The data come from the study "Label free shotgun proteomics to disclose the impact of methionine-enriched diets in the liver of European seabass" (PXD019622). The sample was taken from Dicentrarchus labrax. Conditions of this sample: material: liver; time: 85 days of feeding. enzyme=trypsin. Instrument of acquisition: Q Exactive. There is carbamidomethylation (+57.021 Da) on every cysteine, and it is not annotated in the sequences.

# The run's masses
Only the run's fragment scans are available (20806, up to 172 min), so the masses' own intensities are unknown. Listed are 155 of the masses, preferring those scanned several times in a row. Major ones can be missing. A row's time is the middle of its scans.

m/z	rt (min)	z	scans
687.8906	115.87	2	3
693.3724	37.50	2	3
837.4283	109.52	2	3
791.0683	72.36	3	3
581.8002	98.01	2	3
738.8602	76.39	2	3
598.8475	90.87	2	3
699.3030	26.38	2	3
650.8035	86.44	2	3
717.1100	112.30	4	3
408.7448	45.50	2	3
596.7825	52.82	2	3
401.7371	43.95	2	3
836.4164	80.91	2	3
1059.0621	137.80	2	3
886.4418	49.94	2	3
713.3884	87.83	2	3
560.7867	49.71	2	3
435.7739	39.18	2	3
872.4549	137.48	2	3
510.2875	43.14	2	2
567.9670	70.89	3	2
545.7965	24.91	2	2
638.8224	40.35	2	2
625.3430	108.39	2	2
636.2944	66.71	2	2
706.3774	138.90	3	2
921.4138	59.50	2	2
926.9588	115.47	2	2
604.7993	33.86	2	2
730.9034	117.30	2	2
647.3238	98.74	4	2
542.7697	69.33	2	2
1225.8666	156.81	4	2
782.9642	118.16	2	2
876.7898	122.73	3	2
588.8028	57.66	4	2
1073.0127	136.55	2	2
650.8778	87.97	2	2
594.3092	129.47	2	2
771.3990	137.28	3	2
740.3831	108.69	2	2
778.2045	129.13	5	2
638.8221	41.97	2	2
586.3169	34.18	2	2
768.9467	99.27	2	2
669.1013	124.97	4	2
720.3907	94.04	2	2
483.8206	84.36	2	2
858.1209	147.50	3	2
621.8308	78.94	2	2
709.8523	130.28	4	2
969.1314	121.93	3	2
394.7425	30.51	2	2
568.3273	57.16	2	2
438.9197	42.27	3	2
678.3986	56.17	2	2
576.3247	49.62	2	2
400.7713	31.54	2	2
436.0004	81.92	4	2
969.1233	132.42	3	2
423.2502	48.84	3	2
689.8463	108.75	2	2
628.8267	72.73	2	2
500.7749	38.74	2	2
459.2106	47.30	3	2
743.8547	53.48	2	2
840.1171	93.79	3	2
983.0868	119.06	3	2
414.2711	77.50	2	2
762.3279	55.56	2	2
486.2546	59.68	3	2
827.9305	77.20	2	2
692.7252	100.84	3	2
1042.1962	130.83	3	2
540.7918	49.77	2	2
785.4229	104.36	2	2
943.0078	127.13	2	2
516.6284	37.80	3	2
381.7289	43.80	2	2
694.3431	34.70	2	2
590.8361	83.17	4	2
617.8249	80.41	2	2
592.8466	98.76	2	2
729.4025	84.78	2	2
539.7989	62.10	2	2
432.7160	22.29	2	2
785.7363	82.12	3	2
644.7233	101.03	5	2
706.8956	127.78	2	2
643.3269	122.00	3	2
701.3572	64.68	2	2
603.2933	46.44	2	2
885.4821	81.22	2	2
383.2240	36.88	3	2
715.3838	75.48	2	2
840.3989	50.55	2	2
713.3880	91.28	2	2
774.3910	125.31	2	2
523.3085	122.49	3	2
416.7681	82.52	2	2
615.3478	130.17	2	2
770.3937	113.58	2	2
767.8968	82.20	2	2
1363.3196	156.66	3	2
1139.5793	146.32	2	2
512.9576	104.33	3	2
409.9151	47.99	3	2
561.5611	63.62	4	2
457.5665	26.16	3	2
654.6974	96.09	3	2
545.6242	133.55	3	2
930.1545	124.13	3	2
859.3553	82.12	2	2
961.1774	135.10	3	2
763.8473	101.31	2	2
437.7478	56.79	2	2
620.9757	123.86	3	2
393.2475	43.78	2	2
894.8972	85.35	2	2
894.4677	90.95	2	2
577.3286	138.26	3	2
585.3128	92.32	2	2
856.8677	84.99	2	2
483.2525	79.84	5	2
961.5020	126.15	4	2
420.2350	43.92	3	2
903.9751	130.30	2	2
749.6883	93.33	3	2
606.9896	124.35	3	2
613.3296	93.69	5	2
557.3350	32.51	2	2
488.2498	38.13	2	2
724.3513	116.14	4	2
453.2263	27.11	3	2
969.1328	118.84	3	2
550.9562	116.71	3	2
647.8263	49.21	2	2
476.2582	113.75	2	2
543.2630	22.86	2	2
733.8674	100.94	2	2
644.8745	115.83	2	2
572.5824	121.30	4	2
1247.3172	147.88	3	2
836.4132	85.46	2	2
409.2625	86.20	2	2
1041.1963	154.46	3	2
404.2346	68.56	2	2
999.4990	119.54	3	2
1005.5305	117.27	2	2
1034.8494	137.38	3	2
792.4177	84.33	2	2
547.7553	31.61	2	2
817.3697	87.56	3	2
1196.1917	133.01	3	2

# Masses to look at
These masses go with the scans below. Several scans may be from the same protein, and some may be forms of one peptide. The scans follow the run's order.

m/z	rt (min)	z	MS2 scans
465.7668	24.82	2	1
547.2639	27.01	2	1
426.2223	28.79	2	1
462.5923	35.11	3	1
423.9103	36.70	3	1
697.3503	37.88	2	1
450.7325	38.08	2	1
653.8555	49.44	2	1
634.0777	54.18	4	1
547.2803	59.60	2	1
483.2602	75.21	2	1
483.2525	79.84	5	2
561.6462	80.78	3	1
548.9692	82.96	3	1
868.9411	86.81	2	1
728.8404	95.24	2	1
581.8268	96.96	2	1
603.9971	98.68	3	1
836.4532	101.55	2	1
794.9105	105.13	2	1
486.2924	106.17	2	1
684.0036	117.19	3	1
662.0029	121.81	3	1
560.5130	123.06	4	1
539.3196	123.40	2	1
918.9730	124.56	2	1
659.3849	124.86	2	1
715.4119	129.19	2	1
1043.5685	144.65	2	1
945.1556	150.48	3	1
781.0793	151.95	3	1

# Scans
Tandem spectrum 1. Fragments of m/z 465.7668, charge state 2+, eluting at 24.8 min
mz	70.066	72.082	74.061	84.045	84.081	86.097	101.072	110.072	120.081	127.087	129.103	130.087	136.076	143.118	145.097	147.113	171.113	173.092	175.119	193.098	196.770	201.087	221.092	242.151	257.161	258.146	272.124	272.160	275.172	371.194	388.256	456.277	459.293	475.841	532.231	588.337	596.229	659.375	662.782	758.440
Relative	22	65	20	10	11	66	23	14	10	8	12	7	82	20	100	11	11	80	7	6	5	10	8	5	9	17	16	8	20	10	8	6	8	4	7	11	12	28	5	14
Peak labels:
mz,ion
147.113,y1 +K
275.172,y2 +Q
388.256,y3 +I
459.293,y4 +A
588.337,y5 +E
659.375,y6 +A
758.440,y7 +V
173.092,b2 +TA
272.160,b3 +V
129.103,y1-H2O
130.087,y1-NH3
257.161,y2-H2O
258.146,y2-NH3
74.061,a1
145.097,a2
143.118,internal AV-CO
171.113,internal AV
201.087,internal AE
242.151,internal IQ
272.124,internal AEA
371.194,internal AVAE
72.082,imm V
84.045,imm E-H2O
84.081,imm K-NH3
86.097,imm L/I
101.072,imm Q
Suggested sequence: TAVAEAIQK, very high
Source protein: Ribulose-phosphate 3-epimerase (rpe, A0A8C4P0E6)

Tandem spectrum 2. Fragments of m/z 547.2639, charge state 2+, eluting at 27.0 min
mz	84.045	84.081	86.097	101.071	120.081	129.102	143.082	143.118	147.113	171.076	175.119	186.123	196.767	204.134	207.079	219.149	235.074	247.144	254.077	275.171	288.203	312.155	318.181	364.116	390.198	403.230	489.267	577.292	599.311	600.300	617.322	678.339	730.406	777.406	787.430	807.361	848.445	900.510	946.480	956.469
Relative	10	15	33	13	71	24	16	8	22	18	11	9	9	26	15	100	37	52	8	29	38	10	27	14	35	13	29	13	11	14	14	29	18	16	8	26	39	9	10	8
Peak labels:
mz,ion
147.113,y1 +K
204.134,y2 +G
275.171,y3 +A
390.198,y4 +D
489.267,y5 +V
617.322,y6 +Q
730.406,y7 +L
946.480,y9 +SE
235.074,b2 +M[+15.9949]S
364.116,b3 +E
129.102,y1-H2O
186.123,y2-H2O
599.311,y6-H2O
600.300,y6-NH3
171.076,b2-CH4SO
207.079,a2
84.045,imm E-H2O
84.081,imm K-NH3
86.097,imm L/I
101.071,imm Q
Suggested sequence: M[+15.9949]SELQVDAGK, very high
Source protein: threonine--tRNA ligase (A0A8C4H8M9)
Further peaks fit a co-eluting peptide: FVAVTSSNAAK (2+, m/z 547.80): b2 247.144, b3 318.181, y4 403.230, y6 577.292, y7 678.339, y8 777.406, y9 848.445

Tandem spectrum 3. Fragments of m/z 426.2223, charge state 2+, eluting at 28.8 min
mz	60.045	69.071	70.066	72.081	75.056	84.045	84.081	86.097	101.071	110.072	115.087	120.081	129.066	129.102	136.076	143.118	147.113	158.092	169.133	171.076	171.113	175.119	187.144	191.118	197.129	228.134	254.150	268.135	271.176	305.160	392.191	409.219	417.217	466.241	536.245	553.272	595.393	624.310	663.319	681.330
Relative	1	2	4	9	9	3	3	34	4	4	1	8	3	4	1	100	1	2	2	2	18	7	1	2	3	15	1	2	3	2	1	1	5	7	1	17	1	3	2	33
Peak labels:
mz,ion
175.119,y1 +R
409.219,y3 +SF
466.241,y4 +G
553.272,y5 +S
624.310,y6 +A
681.330,y7 +G
171.113,b2 +GI
228.134,b3 +G
158.092,y1-NH3
305.160,y2-NH3
392.191,y3-NH3
536.245,y5-NH3
268.135,y5-H2O^2
663.319,y7-H2O
143.118,a2
417.217,p-H2O^2
101.071,internal GA-CO
129.066,internal GA
60.045,imm S
86.097,imm L/I
120.081,imm F
Suggested sequence: GIGASGSFR, very high
Source protein: H1.0 linker histone (H10, E6ZGX2)

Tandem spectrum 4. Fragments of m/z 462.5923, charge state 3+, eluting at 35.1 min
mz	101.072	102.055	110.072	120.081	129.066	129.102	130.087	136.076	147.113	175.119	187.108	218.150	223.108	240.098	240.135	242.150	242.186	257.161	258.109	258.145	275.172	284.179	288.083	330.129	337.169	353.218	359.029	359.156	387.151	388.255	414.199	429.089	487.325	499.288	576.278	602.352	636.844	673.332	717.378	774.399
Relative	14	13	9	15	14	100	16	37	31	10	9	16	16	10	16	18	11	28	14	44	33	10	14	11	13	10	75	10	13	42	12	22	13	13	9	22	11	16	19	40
Peak labels:
mz,ion
147.113,y1 +K
275.172,y2 +Q
388.255,y3 +I
487.325,y4 +V
602.352,y5 +D
717.378,y6 +D
774.399,y7 +G
636.844,y11^2
242.186,b2 +IK
499.288,b4 +EQ
129.102,y1-H2O
130.087,y1-NH3
257.161,y2-H2O
258.145,y2-NH3
353.218,b3-H2O
288.083,internal GDD
330.129,internal DDV
387.151,internal GDDV
414.199,internal QLGD
101.072,imm Q
102.055,imm E
Suggested sequence: IKEQLGDDVIQK, very high
Source protein: Phosphomannomutase (pmm2, A0A8P4K2Y2)

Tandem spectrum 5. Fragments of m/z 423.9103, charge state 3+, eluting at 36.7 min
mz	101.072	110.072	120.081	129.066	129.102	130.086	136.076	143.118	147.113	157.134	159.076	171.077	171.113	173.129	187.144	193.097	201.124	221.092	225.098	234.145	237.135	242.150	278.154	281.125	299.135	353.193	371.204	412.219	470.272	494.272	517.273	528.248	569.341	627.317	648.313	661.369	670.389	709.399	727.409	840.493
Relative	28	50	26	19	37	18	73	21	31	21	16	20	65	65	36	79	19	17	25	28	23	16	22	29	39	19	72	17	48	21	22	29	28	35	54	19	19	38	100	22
Peak labels:
mz,ion
147.113,y1 +K
234.145,y2 +S
371.204,y3 +H
470.272,y4 +V
569.341,y5 +V
670.389,y6 +T
727.409,y7 +G
840.493,y8 +I
171.113,b2 +LG
242.150,b3 +A
129.102,y1-H2O
130.086,y1-NH3
353.193,y3-H2O
709.399,y7-H2O
412.219,b5-H2O
143.118,a2
101.072,internal GA-CO
129.066,internal GA
159.076,internal AS
173.129,internal TV-CO
201.124,internal TV
225.098,internal HS
237.135,internal VH
110.072,imm H
Suggested sequence: LGASTIGTVVHSK, very high
Source protein: Mitochondrial carrier homolog 2 (mtch2, A0A8P4GPP4)

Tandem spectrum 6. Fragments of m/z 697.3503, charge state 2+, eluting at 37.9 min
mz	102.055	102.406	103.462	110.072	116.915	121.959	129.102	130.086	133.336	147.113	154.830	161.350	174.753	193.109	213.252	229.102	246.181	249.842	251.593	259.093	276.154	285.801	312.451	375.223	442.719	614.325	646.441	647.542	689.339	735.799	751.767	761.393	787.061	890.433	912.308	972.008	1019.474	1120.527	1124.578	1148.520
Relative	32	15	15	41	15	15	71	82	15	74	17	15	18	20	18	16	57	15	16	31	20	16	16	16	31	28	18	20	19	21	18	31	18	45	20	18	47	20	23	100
Peak labels:
mz,ion
147.113,y1 +K
246.181,y2 +V
375.223,y3 +E
614.325,b5
761.393,b6 +F
890.433,b7 +E
1019.474,b8 +E
1148.520,b9 +E
129.102,y1-H2O
130.086,y1-NH3
1120.527,a9
259.093,internal EE
102.055,imm E
Suggested sequence: RLESQFEEEVK, very high
Source protein: Plectin b (plecb, A0A8C4DZ82)

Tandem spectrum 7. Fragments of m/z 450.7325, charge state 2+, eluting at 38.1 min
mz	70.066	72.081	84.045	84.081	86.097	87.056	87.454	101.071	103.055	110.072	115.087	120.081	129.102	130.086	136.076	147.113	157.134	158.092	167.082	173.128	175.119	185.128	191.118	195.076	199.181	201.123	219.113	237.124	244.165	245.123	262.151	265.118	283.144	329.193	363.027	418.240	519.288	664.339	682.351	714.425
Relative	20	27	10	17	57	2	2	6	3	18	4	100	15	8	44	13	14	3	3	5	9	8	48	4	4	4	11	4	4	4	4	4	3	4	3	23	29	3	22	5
Peak labels:
mz,ion
175.119,y1 +R
262.151,y2 +S
418.240,y4 +GV
519.288,y5 +T
682.351,y6 +Y
219.113,b2 +AF
158.092,y1-NH3
245.123,y2-NH3
664.339,y6-H2O
191.118,a2
237.124,internal YT-CO
265.118,internal YT
72.081,imm V
120.081,imm F
136.076,imm Y
Suggested sequence: AFYTGVSR, very high
Source protein: trans-L-3-hydroxyproline dehydratase (LOC127368129, A0A8C4F3H9)

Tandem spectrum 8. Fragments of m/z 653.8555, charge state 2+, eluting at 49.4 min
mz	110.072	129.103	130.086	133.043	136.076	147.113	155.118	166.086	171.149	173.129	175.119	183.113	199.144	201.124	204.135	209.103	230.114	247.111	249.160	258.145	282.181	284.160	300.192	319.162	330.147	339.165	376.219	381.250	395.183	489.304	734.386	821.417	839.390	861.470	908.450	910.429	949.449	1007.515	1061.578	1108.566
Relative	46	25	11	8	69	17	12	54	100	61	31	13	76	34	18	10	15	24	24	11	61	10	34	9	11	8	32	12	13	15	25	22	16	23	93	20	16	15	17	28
Peak labels:
mz,ion
147.113,y1 +K
376.219,y3 +TQ
489.304,y4 +L
734.386,y7 +GGM
821.417,y8 +S
908.450,y9 +S
1007.515,y10 +V
1108.566,y11 +T
199.144,b2 +VV
300.192,b3 +T
129.103,y1-H2O
130.086,y1-NH3
258.145,y2-NH3
282.181,b3-H2O
381.250,b4-H2O
171.149,a2
173.129,internal VT-CO
183.113,internal VT-H2O
201.124,internal VT
230.114,internal TQ
Suggested sequence: VVTVSSGGMLTQK, very high
Source protein: Dehydrogenase/reductase (SDR family) member 12 (A0A8P4G8J7)

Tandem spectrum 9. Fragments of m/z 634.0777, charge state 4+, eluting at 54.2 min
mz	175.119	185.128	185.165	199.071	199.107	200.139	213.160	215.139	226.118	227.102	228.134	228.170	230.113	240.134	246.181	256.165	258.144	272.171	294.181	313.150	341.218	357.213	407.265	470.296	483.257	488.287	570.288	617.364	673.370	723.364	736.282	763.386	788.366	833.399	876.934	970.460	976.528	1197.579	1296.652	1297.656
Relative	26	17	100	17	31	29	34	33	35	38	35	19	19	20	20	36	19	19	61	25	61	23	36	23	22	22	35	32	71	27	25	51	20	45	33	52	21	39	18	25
Peak labels:
mz,ion
246.181,y2 +VK
673.370,y6
833.399,y7 +C
970.460,y8 +H
1197.579,y10 +NI
1296.652,y11 +V
763.386,y13^2 +TQ
213.160,b2 +LV
470.296,b4 +KE
228.170,y2-H2O
185.165,a2
313.150,internal PQS
357.213,internal VKE
483.257,internal KEPQ
1297.656,y11 M+1
Suggested sequence: LVKEPQSPETQVNIHCPCGLVK, high
Source protein: trans-L-3-hydroxyproline dehydratase (LOC127368129, A0A8C4F3H9)

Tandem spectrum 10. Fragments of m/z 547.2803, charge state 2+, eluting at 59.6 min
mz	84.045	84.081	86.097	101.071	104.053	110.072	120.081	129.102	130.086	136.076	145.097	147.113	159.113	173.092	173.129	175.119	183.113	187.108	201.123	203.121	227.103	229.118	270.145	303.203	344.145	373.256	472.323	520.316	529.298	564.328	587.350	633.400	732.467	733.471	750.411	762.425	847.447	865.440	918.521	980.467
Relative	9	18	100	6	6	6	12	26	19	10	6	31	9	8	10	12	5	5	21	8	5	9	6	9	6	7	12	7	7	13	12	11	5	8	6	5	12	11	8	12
Peak labels:
mz,ion
175.119,y1 +R
373.256,y3 +VV
472.323,y4 +V
587.350,y5 +D
750.411,y6 +Y
865.440,y7 +D
980.467,y8 +D
229.118,b2 +ID
344.145,b3 +D
201.123,a2
86.097,imm L/I
136.076,imm Y
Suggested sequence: IDDYDVVVR, very high
Source protein: CMP-N-acetylneuraminate-beta-1,4-galactoside alpha-2,3-sialyltransferase (st3gal3b, A0A8C4EPT1)
Further peaks fit a co-eluting peptide: RFLFPEGVK (2+, m/z 546.81): y1 147.113, y3 303.203, y5 529.298, b4 564.328, b7 847.447

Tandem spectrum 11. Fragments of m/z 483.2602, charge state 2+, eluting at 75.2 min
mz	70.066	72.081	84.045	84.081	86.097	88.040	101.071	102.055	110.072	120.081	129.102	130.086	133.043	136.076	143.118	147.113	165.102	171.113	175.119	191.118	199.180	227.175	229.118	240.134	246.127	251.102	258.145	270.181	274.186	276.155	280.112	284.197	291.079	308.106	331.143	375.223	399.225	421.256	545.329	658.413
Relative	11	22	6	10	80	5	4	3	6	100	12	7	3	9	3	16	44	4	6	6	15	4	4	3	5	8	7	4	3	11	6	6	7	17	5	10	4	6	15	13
Peak labels:
mz,ion
147.113,y1 +K
276.155,y2 +E
375.223,y3 +V
545.329,y5 +GI
658.413,y6 +L
308.106,b2 +FC
129.102,y1-H2O
130.086,y1-NH3
258.145,y2-H2O
280.112,a2
143.118,internal LG-CO
171.113,internal LG
229.118,internal VE
270.181,internal GIV
284.197,internal LGI
331.143,internal CLG
399.225,internal GIVE
72.081,imm V
84.045,imm E-H2O
84.081,imm K-NH3
86.097,imm L/I
102.055,imm E
120.081,imm F
133.043,imm C(cam)
Suggested sequence: FCLGIVEK, very high
Source protein: Phosphomannomutase (pmm2, A0A8P4K2Y2)

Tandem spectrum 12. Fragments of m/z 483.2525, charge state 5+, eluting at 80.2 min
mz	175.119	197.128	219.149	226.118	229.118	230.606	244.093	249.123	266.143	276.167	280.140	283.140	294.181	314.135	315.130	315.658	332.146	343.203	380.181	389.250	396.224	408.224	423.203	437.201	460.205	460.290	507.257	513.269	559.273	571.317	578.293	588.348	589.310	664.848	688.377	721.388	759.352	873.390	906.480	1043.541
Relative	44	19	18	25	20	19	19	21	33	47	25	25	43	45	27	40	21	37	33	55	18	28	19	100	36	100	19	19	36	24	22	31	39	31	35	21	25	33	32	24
Peak labels:
mz,ion
294.181,y2 +FK
408.224,y3 +N
906.480,y7
1043.541,y8 +H
332.146,b3 +HGH
460.205,b4 +Q
230.606,b4^2
559.273,b5 +V
280.140,b5^2
315.658,b6^2 +A
759.352,b7 +E
380.181,b7^2
873.390,b8 +N
437.201,b8^2
513.269,y8-H2O^2
314.135,b3-H2O
244.093,internal EN
315.130,internal AEN
Suggested sequence: HGHQVAENVLGNIHTHFINFK, very high
Source protein: Amine oxidase (aoc2, A0A8C4DNA7)

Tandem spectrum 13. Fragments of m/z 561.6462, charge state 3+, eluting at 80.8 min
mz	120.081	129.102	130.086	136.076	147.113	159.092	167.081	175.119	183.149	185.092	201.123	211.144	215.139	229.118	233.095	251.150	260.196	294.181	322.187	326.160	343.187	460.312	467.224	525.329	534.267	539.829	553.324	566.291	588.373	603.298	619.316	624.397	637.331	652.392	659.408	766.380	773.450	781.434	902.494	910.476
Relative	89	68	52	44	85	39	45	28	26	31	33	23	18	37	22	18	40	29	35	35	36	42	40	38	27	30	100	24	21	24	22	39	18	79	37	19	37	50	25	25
Peak labels:
mz,ion
147.113,y1 +K
260.196,y2 +L
460.312,y4 +SI
588.373,y5 +Q
659.408,y6 +A
773.450,y7 +N
902.494,y8 +E
343.187,b2 +WR
553.324,b4 +PL
652.392,b5 +V
781.434,b6 +E
910.476,b7 +E
129.102,y1-H2O
130.086,y1-NH3
326.160,b2-NH3
525.329,a4
624.397,a5
183.149,internal PL-CO
201.123,internal SI
211.144,internal PL
229.118,internal VE
159.092,imm W
Suggested sequence: WRPLVEENAQSILK, very high
Source protein: Ubiquinol-cytochrome c chaperone domain-containing protein (uqcc1, A0A8P4G5B9)

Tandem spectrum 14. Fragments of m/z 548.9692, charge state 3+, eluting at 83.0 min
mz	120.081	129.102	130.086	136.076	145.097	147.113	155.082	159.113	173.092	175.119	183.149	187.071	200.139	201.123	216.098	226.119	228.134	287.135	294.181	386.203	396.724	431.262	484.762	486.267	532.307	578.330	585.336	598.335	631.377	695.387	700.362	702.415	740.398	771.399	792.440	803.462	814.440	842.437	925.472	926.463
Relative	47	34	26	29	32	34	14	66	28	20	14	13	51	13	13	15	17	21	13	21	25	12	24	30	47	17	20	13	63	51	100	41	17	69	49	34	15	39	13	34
Peak labels:
mz,ion
147.113,y1 +K
159.113,y3^2 +AV
431.262,y4 +N
532.307,y5 +T
631.377,y6 +V
702.415,y7 +A
803.462,y8 +T
486.267,b4
585.336,b5 +V
700.362,b6 +D
771.399,b7 +A
386.203,b7^2
842.437,b8 +A
129.102,y1-H2O
130.086,y1-NH3
925.472,b9-H2O
926.463,b9-NH3
814.440,a8
145.097,internal AT-CO
155.082,internal AT-H2O
173.092,internal AT
187.071,internal DA
201.123,internal VT
216.098,internal TN
287.135,internal TNA
Suggested sequence: TRDLVDAATAVTNAVK, very high
Source protein: trans-L-3-hydroxyproline dehydratase (LOC127368129, A0A8C4F3H9)

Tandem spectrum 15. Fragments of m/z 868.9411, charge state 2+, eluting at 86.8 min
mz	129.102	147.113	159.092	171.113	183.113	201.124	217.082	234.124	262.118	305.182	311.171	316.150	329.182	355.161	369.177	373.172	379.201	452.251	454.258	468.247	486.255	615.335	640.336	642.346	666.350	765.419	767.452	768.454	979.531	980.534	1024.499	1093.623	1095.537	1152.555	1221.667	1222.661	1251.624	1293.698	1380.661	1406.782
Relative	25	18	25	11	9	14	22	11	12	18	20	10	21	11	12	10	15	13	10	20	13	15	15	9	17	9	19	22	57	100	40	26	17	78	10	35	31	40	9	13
Peak labels:
mz,ion
147.113,y1 +K
379.201,y3 +MT
666.350,y6 +SSI
765.419,y7 +V
1024.499,y10 +GSD
1095.537,y11 +A
1152.555,y12 +G
1251.624,y13 +V
1380.661,y14 +E
171.113,b2 +LG
486.255,b5 +VSE
642.346,b7 +VG
129.102,y1-H2O
468.247,b5-H2O
316.150,internal VSE
373.172,internal GVSE
Suggested sequence: LGVSEVGAGSDVSSIMTK, very high
Source protein: Zgc:85777 (zgc:85777, A0A8P4FYT5)

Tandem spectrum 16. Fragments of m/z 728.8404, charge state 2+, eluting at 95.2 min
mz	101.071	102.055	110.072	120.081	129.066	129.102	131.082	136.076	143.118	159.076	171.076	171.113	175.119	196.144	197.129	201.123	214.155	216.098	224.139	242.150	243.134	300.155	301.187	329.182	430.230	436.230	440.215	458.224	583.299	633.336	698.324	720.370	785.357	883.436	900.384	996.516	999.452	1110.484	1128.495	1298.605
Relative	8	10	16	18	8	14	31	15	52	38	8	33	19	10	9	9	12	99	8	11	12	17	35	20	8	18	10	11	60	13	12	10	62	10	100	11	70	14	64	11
Peak labels:
mz,ion
175.119,y1 +R
436.230,y4 +GGF
583.299,y5 +F
698.324,y6 +D
785.357,y7 +S
900.384,y8 +D
999.452,y9 +V
1128.495,y10 +E
1298.605,y12 +GL
159.076,b2 +SA
216.098,b3 +G
329.182,b4 +L
458.224,b5 +E
1110.484,y10-H2O
440.215,b5-H2O
131.082,a2
301.187,a4
430.230,a5
101.071,internal AG-CO
129.066,internal AG
143.118,internal GL-CO
171.113,internal GL
242.150,internal AGL
243.134,internal LE
300.155,internal GLE
102.055,imm E
120.081,imm F
Suggested sequence: SAGLEVDSDFGGFR, very high
Source protein: Apoptosis-inducing factor 1, mitochondrial (aifm1, A0A8C4I295)

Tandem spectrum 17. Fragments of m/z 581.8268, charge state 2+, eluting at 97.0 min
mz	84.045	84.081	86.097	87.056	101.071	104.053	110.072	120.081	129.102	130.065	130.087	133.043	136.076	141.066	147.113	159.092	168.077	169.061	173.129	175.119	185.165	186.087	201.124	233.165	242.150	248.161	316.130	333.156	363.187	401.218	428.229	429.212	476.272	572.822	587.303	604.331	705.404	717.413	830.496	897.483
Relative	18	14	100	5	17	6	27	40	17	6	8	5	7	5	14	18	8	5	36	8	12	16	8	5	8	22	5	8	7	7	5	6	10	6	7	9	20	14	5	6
Peak labels:
mz,ion
147.113,y1 +K
248.161,y2 +T
363.187,y3 +D
476.272,y4 +L
604.331,y5 +Q
717.413,y6 +L
830.496,y7 +L
186.087,b2 +QG
333.156,b3 +F
129.102,y1-H2O
130.087,y1-NH3
587.303,y5-NH3
168.077,b2-H2O
169.061,b2-NH3
316.130,b3-NH3
428.229,b4-H2O
429.212,b4-NH3
897.483,b8-H2O
101.071,a1
572.822,p-H2O^2
242.150,internal LQ
84.045,imm Q-NH3
84.081,imm K-NH3
86.097,imm L/I
120.081,imm F
Suggested sequence: QGFLLQLDTK, very high
Source protein: CMP-N-acetylneuraminate-beta-1,4-galactoside alpha-2,3-sialyltransferase (st3gal3b, A0A8C4EPT1)

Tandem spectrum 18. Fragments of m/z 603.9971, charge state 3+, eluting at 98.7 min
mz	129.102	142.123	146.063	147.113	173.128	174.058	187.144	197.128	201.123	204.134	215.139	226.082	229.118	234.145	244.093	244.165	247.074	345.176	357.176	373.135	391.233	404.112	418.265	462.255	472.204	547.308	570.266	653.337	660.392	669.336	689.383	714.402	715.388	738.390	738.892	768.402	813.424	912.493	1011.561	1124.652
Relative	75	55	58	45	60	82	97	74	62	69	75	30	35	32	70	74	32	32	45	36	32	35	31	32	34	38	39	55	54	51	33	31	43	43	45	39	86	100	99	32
Peak labels:
mz,ion
147.113,y1 +K
244.165,y2 +P
391.233,y3 +F
813.424,y7
912.493,y8 +V
1011.561,y9 +V
1124.652,y10 +I
215.139,b2 +LT
129.102,y1-H2O
738.390,y6-H2O
197.128,b2-H2O
187.144,a2
357.176,internal NEI
373.135,internal ENE
472.204,internal VENE
Suggested sequence: LTVENEIVVGDHLFPK, very high
Source protein: Cytochrome P450 family 27 subfamily A member 3 (A0A8C4FEL1)

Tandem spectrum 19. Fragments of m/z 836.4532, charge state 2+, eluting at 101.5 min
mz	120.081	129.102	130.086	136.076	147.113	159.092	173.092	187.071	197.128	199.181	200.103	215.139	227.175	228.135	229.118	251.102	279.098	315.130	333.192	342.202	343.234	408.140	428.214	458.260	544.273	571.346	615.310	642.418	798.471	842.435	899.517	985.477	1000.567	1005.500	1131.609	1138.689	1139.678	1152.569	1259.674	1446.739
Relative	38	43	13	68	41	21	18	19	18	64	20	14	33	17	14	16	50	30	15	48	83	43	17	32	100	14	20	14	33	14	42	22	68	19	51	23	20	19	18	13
Peak labels:
mz,ion
147.113,y1 +K
343.234,y3 +PV
458.260,y4 +D
571.346,y5 +I
798.471,y8 +GGI
899.517,y9 +T
1000.567,y10 +T
1131.609,y11 +M
1259.674,y12 +Q
227.175,b2 +LL
342.202,b3 +D
129.102,y1-H2O
130.086,y1-NH3
199.181,a2
187.071,internal DA
197.128,internal PV
200.103,internal AQ
228.135,internal GGI
229.118,internal LD
315.130,internal DAQ
428.214,internal LDAQ
Suggested sequence: LLDAQMTTGGIIDPVK, very high
Source protein: Plectin b (plecb, A0A8C4DZ82)

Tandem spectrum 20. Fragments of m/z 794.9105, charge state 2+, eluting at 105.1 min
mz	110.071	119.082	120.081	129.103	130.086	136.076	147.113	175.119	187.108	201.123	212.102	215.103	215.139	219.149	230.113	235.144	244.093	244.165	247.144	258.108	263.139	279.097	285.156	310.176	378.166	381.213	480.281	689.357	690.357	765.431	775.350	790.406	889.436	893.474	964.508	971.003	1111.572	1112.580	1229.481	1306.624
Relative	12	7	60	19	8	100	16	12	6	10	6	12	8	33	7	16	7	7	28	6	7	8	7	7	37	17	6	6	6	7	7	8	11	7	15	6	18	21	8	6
Peak labels:
mz,ion
147.113,y1 +K
310.176,y2 +Y
381.213,y3 +A
480.281,y4 +V
893.474,y8
964.508,y9 +A
1111.572,y10 +F
215.103,b2 +VD
378.166,b3 +Y
129.103,y1-H2O
130.086,y1-NH3
187.108,a2
219.149,internal VF-CO
235.144,internal YV-CO
244.093,internal EN
247.144,internal VF
263.139,internal YV
279.097,internal DY
285.156,internal NGL
120.081,imm F
136.076,imm Y
1112.580,y10 M+1
Suggested sequence: VDYVFAENGLVAYK via the M+1 peak, very high
Source protein: Phosphomannomutase (pmm2, A0A8P4K2Y2)

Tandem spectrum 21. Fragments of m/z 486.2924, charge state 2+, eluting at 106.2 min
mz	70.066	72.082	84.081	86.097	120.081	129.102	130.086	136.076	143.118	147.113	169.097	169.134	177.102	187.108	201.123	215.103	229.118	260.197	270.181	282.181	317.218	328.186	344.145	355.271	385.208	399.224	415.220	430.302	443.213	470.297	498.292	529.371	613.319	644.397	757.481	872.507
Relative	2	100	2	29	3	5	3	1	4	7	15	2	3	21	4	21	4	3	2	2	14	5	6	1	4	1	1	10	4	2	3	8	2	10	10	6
Peak labels:
mz,ion
147.113,y1 +K
260.197,y2 +L
317.218,y3 +G
430.302,y4 +L
529.371,y5 +V
644.397,y6 +D
757.481,y7 +L
872.507,y8 +D
215.103,b2 +VD
328.186,b3 +L
443.213,b4 +D
129.102,y1-H2O
130.086,y1-NH3
187.108,a2
415.220,a4
201.123,internal DL-CO
229.118,internal DL
270.181,internal VLG
344.145,internal DLD
385.208,internal DVLG
72.082,imm V
84.081,imm K-NH3
86.097,imm L/I
Suggested sequence: VDLDVLGLK, very high
Source protein: Amine oxidase (aoc2, A0A8C4DNA7)

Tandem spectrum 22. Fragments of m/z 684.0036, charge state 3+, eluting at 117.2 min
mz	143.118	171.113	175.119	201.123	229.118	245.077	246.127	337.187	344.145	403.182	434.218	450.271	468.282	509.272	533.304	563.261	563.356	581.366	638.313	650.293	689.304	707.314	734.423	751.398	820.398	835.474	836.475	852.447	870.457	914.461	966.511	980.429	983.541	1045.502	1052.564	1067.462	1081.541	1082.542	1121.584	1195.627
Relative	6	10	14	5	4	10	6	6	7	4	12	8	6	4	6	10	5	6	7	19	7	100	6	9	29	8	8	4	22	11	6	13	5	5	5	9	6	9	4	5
Peak labels:
mz,ion
175.119,y1 +R
434.218,y3 +CV
563.261,y4 +E
650.293,y5 +S
707.314,y6 +G
820.398,y7 +L
980.429,y8 +C
1067.462,y9 +S
171.113,b2 +IG
468.282,b5 +PSI
581.366,b6 +L
870.457,b9 +SSD
983.541,b10 +L
689.304,y6-H2O
337.187,b4-H2O
450.271,b5-H2O
563.356,b6-H2O
852.447,b9-H2O
1052.564,b11-H2O
143.118,a2
201.123,internal SI
229.118,internal DL
403.182,internal LSSD
Suggested sequence: IGPSILSSDLSCLGSECVR, very high
Source protein: Ribulose-phosphate 3-epimerase (rpe, A0A8C4P0E6)

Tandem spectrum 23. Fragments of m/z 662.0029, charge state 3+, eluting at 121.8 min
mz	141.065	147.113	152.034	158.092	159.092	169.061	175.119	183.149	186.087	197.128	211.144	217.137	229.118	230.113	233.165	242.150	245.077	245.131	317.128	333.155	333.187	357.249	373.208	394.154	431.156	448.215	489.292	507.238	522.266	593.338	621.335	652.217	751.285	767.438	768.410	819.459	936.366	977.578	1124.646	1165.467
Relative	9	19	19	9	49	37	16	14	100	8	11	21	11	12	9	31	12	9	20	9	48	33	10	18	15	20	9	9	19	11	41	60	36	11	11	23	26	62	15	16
Peak labels:
mz,ion
147.113,y1 +K
357.249,y3 +PL
767.438,y7
977.578,y9 +PL
489.292,y9^2
1124.646,y10 +F
186.087,b2 +GQ
317.128,b3 +M
169.061,b2-NH3
158.092,a2
431.156,internal DEW
522.266,internal PLSSH
621.335,internal PLSSHV
159.092,imm W
Suggested sequence: GQMIDEWFPLSSHVPLK, high
Source protein: Ras GTPase-activating protein 1 (LOC127376648, A0A8C4P136)

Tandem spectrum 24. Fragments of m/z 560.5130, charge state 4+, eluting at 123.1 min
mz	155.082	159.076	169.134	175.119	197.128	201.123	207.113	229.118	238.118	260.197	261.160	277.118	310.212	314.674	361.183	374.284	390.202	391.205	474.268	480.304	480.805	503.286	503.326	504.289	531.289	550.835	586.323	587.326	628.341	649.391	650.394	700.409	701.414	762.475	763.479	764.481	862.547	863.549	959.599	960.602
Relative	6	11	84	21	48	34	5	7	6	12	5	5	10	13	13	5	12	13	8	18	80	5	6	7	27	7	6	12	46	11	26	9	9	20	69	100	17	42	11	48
Peak labels: none
Suggested sequence: no reliable match

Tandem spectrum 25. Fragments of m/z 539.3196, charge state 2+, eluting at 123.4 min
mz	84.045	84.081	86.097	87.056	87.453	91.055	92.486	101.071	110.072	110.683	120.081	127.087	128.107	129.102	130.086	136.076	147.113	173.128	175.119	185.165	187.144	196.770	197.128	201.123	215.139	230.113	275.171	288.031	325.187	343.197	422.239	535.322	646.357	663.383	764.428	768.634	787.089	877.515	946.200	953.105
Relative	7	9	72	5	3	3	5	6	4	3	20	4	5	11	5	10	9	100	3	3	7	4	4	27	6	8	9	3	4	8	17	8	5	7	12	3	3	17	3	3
Peak labels:
mz,ion
147.113,y1 +K
275.171,y3 +GA
422.239,y4 +F
535.322,y5 +I
663.383,y6 +Q
764.428,y7 +T
877.515,y8 +L
201.123,b2 +SI
129.102,y1-H2O
130.086,y1-NH3
646.357,y6-NH3
173.128,a2
187.144,internal LT-CO
197.128,internal LT-H2O
215.139,internal LT
230.113,internal TQ
325.187,internal LTQ-H2O
343.197,internal LTQ
84.045,imm Q-NH3
84.081,imm K-NH3
86.097,imm L/I
101.071,imm Q
120.081,imm F
Suggested sequence: SILTQIFGAK, very high
Source protein: Kinase D-interacting substrate 220a (kidins220a, A0A8P4K928)

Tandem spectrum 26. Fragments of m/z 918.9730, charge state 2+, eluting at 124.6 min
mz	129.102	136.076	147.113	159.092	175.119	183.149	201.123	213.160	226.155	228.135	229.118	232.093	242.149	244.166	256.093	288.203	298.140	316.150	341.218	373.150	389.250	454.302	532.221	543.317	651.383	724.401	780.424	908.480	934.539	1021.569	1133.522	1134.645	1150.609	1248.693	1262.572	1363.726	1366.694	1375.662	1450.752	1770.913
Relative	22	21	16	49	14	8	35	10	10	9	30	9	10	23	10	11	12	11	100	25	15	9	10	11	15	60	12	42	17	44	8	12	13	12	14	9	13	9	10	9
Peak labels:
mz,ion
175.119,y1 +R
288.203,y2 +L
389.250,y3 +T
651.383,y5 +YV
780.424,y6 +E
908.480,y7 +Q
1021.569,y8 +I
1134.645,y9 +I
1248.693,y10 +N
1363.726,y11 +D
1450.752,y12 +S
229.118,b2 +LD
316.150,b3 +S
298.140,b3-H2O
201.123,a2
341.218,internal NII
136.076,imm Y
Suggested sequence: LDSASDNIIQEYVTLR, very high
Source protein: Plectin b (plecb, A0A8C4DZ82)

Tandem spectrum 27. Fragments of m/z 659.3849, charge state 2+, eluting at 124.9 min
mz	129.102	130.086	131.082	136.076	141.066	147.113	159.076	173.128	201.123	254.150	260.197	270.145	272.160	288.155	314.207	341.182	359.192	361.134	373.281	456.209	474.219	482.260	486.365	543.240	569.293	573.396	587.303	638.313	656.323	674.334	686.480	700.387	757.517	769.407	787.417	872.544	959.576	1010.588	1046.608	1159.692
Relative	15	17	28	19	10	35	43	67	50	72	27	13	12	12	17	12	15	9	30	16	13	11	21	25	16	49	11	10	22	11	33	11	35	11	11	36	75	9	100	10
Peak labels:
mz,ion
147.113,y1 +K
260.197,y2 +I
373.281,y3 +L
486.365,y4 +L
573.396,y5 +S
686.480,y6 +L
757.517,y7 +A
872.544,y8 +D
959.576,y9 +S
1046.608,y10 +S
1159.692,y11 +L
159.076,b2 +AS
272.160,b3 +L
359.192,b4 +S
129.102,y1-H2O
130.086,y1-NH3
141.066,b2-H2O
254.150,b3-H2O
341.182,b4-H2O
543.240,b6-H2O
131.082,a2
173.128,internal SL-CO
201.123,internal SL
270.145,internal SLS-H2O
288.155,internal SLS
314.207,internal LSL
361.134,internal SSDA
Suggested sequence: ASLSSDALSLLIK, very high
Source protein: Lon protease homolog, mitochondrial (LONP1, A0A8P4G4S7)

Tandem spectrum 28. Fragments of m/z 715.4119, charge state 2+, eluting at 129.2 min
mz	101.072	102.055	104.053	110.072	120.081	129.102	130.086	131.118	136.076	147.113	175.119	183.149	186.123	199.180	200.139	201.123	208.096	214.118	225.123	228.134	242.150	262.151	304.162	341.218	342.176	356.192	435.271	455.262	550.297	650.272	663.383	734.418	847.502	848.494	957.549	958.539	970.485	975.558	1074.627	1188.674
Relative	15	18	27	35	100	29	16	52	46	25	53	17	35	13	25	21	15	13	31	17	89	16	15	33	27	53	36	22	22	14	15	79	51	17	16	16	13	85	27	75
Peak labels:
mz,ion
175.119,y1 +R
435.271,y3 +FL
550.297,y4 +D
663.383,y5 +L
734.418,y6 +A
847.502,y7 +I
975.558,y8 +Q
1074.627,y9 +V
1188.674,y10 +N
242.150,b2 +LQ
356.192,b3 +N
455.262,b4 +V
957.549,y8-H2O
958.539,y8-NH3
225.123,b2-NH3
186.123,internal NV-CO
200.139,internal VQ-CO
214.118,internal NV
228.134,internal VQ
341.218,internal VQI
342.176,internal QNV
101.072,imm Q
120.081,imm F
Suggested sequence: LQNVQIALDFLR, very high
Source protein: Plectin b (plecb, A0A8C4DZ82)

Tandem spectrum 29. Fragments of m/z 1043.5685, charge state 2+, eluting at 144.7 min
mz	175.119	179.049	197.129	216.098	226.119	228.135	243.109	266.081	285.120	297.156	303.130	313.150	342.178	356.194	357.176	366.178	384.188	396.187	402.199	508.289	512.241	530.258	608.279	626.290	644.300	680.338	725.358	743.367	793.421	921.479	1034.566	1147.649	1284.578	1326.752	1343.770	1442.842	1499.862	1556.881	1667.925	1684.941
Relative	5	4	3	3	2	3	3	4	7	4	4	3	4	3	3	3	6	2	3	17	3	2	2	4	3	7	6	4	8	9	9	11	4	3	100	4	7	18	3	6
Peak labels:
mz,ion
175.119,y1 +R
508.289,y4 +SVF
680.338,y6 +GD
793.421,y7 +L
921.479,y8 +Q
1034.566,y9 +L
1147.649,y10 +L
1343.770,y12 +PV
1442.842,y13 +V
1499.862,y14 +G
1556.881,y15 +G
1684.941,y16 +Q
216.098,b3 +ASG
303.130,b4 +S
402.199,b5 +V
530.258,b6 +Q
644.300,b8 +GG
743.367,b9 +V
1326.752,y12-NH3
1667.925,y16-NH3
285.120,b4-H2O
384.188,b5-H2O
626.290,b8-H2O
725.358,b9-H2O
197.129,internal VP
228.135,internal VQ
243.109,internal QGG
342.178,internal VQGG
Suggested sequence: ASGSVQGGVPVLLQLGDSVFR, very high
Source protein: D-3-phosphoglycerate dehydrogenase (A0A8C4IME7)

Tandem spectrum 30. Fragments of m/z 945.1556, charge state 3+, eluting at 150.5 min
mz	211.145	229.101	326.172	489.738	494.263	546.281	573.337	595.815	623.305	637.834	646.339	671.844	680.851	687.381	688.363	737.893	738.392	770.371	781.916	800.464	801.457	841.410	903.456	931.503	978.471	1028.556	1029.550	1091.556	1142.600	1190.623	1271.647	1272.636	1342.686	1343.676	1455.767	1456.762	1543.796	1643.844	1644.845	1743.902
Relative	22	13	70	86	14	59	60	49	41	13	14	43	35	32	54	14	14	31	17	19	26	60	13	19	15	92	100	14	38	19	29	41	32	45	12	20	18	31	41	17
Peak labels: none
Suggested sequence: no confident match

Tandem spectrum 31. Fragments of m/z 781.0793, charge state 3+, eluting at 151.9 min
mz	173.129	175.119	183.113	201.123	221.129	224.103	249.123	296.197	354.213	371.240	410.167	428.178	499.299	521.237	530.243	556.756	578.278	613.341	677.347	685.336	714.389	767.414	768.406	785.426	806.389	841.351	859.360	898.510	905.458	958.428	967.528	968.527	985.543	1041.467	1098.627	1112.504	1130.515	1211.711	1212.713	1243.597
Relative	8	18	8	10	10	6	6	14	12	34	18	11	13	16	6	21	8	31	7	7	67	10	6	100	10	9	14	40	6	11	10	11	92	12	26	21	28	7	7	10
Peak labels:
mz,ion
175.119,y1 +R
371.240,y3 +PV
499.299,y4 +Q
613.341,y5 +N
714.389,y6 +T
785.426,y7 +A
898.510,y8 +L
985.543,y9 +S
1098.627,y10 +L
1211.711,y11 +L
428.178,b5
859.360,b9
958.428,b10 +V
1130.515,b12 +TA
1243.597,b13 +L
354.213,y3-NH3
767.414,y7-H2O
768.406,y7-NH3
967.528,y9-H2O
410.167,b5-H2O
841.351,b9-H2O
1041.467,b11-H2O
1112.504,b12-H2O
173.129,internal VT-CO
183.113,internal VT-H2O
201.123,internal VT
968.527,y9-H2O M+1
1212.713,y11 M+1
Suggested sequence: DGPSAGCTIVTALLSLATNQPVR, very high
Source protein: Lon protease homolog, mitochondrial (LONP1, A0A8P4G4S7)
Further peaks fit a co-eluting peptide: TFFPETWIWDLVEVGESGTK (3+, m/z 781.05): b2 249.123, y6 578.278, y7 677.347, y8 806.389, y9 905.458

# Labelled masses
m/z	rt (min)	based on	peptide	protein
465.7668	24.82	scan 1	TAVAEAIQK	rpe
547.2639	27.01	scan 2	M[+15.9949]SELQVDAGK	threonine--tRNA ligase (A0A8C4H8M9)
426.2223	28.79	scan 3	GIGASGSFR	H10
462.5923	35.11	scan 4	IKEQLGDDVIQK	pmm2
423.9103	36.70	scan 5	LGASTIGTVVHSK	mtch2
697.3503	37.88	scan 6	RLESQFEEEVK	plecb
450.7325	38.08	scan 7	AFYTGVSR	trans-L-3-hydroxyproline dehydratase (A0A8C4F3H9)
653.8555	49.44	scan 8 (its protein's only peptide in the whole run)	VVTVSSGGMLTQK	Dehydrogenase/reductase (SDR family) member 12 (A0A8P4G8J7) (rests on one peptide)
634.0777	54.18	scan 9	LVKEPQSPETQVNIHCPCGLVK	trans-L-3-hydroxyproline dehydratase (A0A8C4F3H9)
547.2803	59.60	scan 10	IDDYDVVVR	st3gal3b
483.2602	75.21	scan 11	FCLGIVEK	pmm2
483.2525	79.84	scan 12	HGHQVAENVLGNIHTHFINFK	aoc2
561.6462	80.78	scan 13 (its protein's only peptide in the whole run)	WRPLVEENAQSILK	uqcc1 (rests on one peptide)
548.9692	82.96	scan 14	TRDLVDAATAVTNAVK	trans-L-3-hydroxyproline dehydratase (A0A8C4F3H9)
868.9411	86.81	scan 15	LGVSEVGAGSDVSSIMTK	Zgc:85777 (A0A8P4FYT5)
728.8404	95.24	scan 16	SAGLEVDSDFGGFR	aifm1
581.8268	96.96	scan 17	QGFLLQLDTK	st3gal3b
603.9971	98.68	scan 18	LTVENEIVVGDHLFPK	Cytochrome P450 family 27 subfamily A member 3 (A0A8C4FEL1)
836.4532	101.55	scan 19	LLDAQMTTGGIIDPVK	plecb
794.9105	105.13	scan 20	VDYVFAENGLVAYK via the M+1 peak	pmm2
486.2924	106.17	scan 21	VDLDVLGLK	aoc2
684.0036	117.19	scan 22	IGPSILSSDLSCLGSECVR	rpe
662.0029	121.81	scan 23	GQMIDEWFPLSSHVPLK	Ras GTPase-activating protein 1 (A0A8C4P136)
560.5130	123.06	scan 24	unassigned	-
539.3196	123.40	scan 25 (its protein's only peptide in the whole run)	SILTQIFGAK	kidins220a (rests on one peptide)
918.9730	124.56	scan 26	LDSASDNIIQEYVTLR	plecb
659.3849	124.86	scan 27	ASLSSDALSLLIK	LONP1
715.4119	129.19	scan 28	LQNVQIALDFLR	plecb
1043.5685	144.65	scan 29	ASGSVQGGVPVLLQLGDSVFR	D-3-phosphoglycerate dehydrogenase (A0A8C4IME7)
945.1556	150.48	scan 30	unassigned	-
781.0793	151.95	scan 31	DGPSAGCTIVTALLSLATNQPVR	LONP1

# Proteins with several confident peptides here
- Scans 1 and 22: 2 peptides of Ribulose-phosphate 3-epimerase (rpe, A0A8C4P0E6). These scans cover residues 16-34 and 224-232 of its 237 residues.
- Scans 4, 11 and 20: 3 peptides of Phosphomannomutase (pmm2, A0A8P4K2Y2). These scans cover residues 55-80 and 194-201 of its 250 residues.
- Scans 6, 19, 26 and 28: 4 peptides of Plectin b (plecb, A0A8C4DZ82). These scans cover residues 1239-1250, 2452-2467, 3650-3660 and 4264-4279 of its 5660 residues.
- Scans 7, 9 and 14: 3 peptides of trans-L-3-hydroxyproline dehydratase (LOC127368129, A0A8C4F3H9). These scans cover residues 113-134, 199-214 and 321-328 of its 344 residues.
- Scans 10 and 17: 2 peptides of CMP-N-acetylneuraminate-beta-1,4-galactoside alpha-2,3-sialyltransferase (st3gal3b, A0A8C4EPT1). These scans cover residues 76-85 and 194-202 of its 391 residues.
- Scans 12 and 21: 2 peptides of Amine oxidase (aoc2, A0A8C4DNA7). These scans cover residues 494-523 of its 754 residues.
- Scans 27 and 31: 2 peptides of Lon protease homolog, mitochondrial (LONP1, A0A8P4G4S7). These scans cover residues 743-755 and 905-927 of its 1005 residues.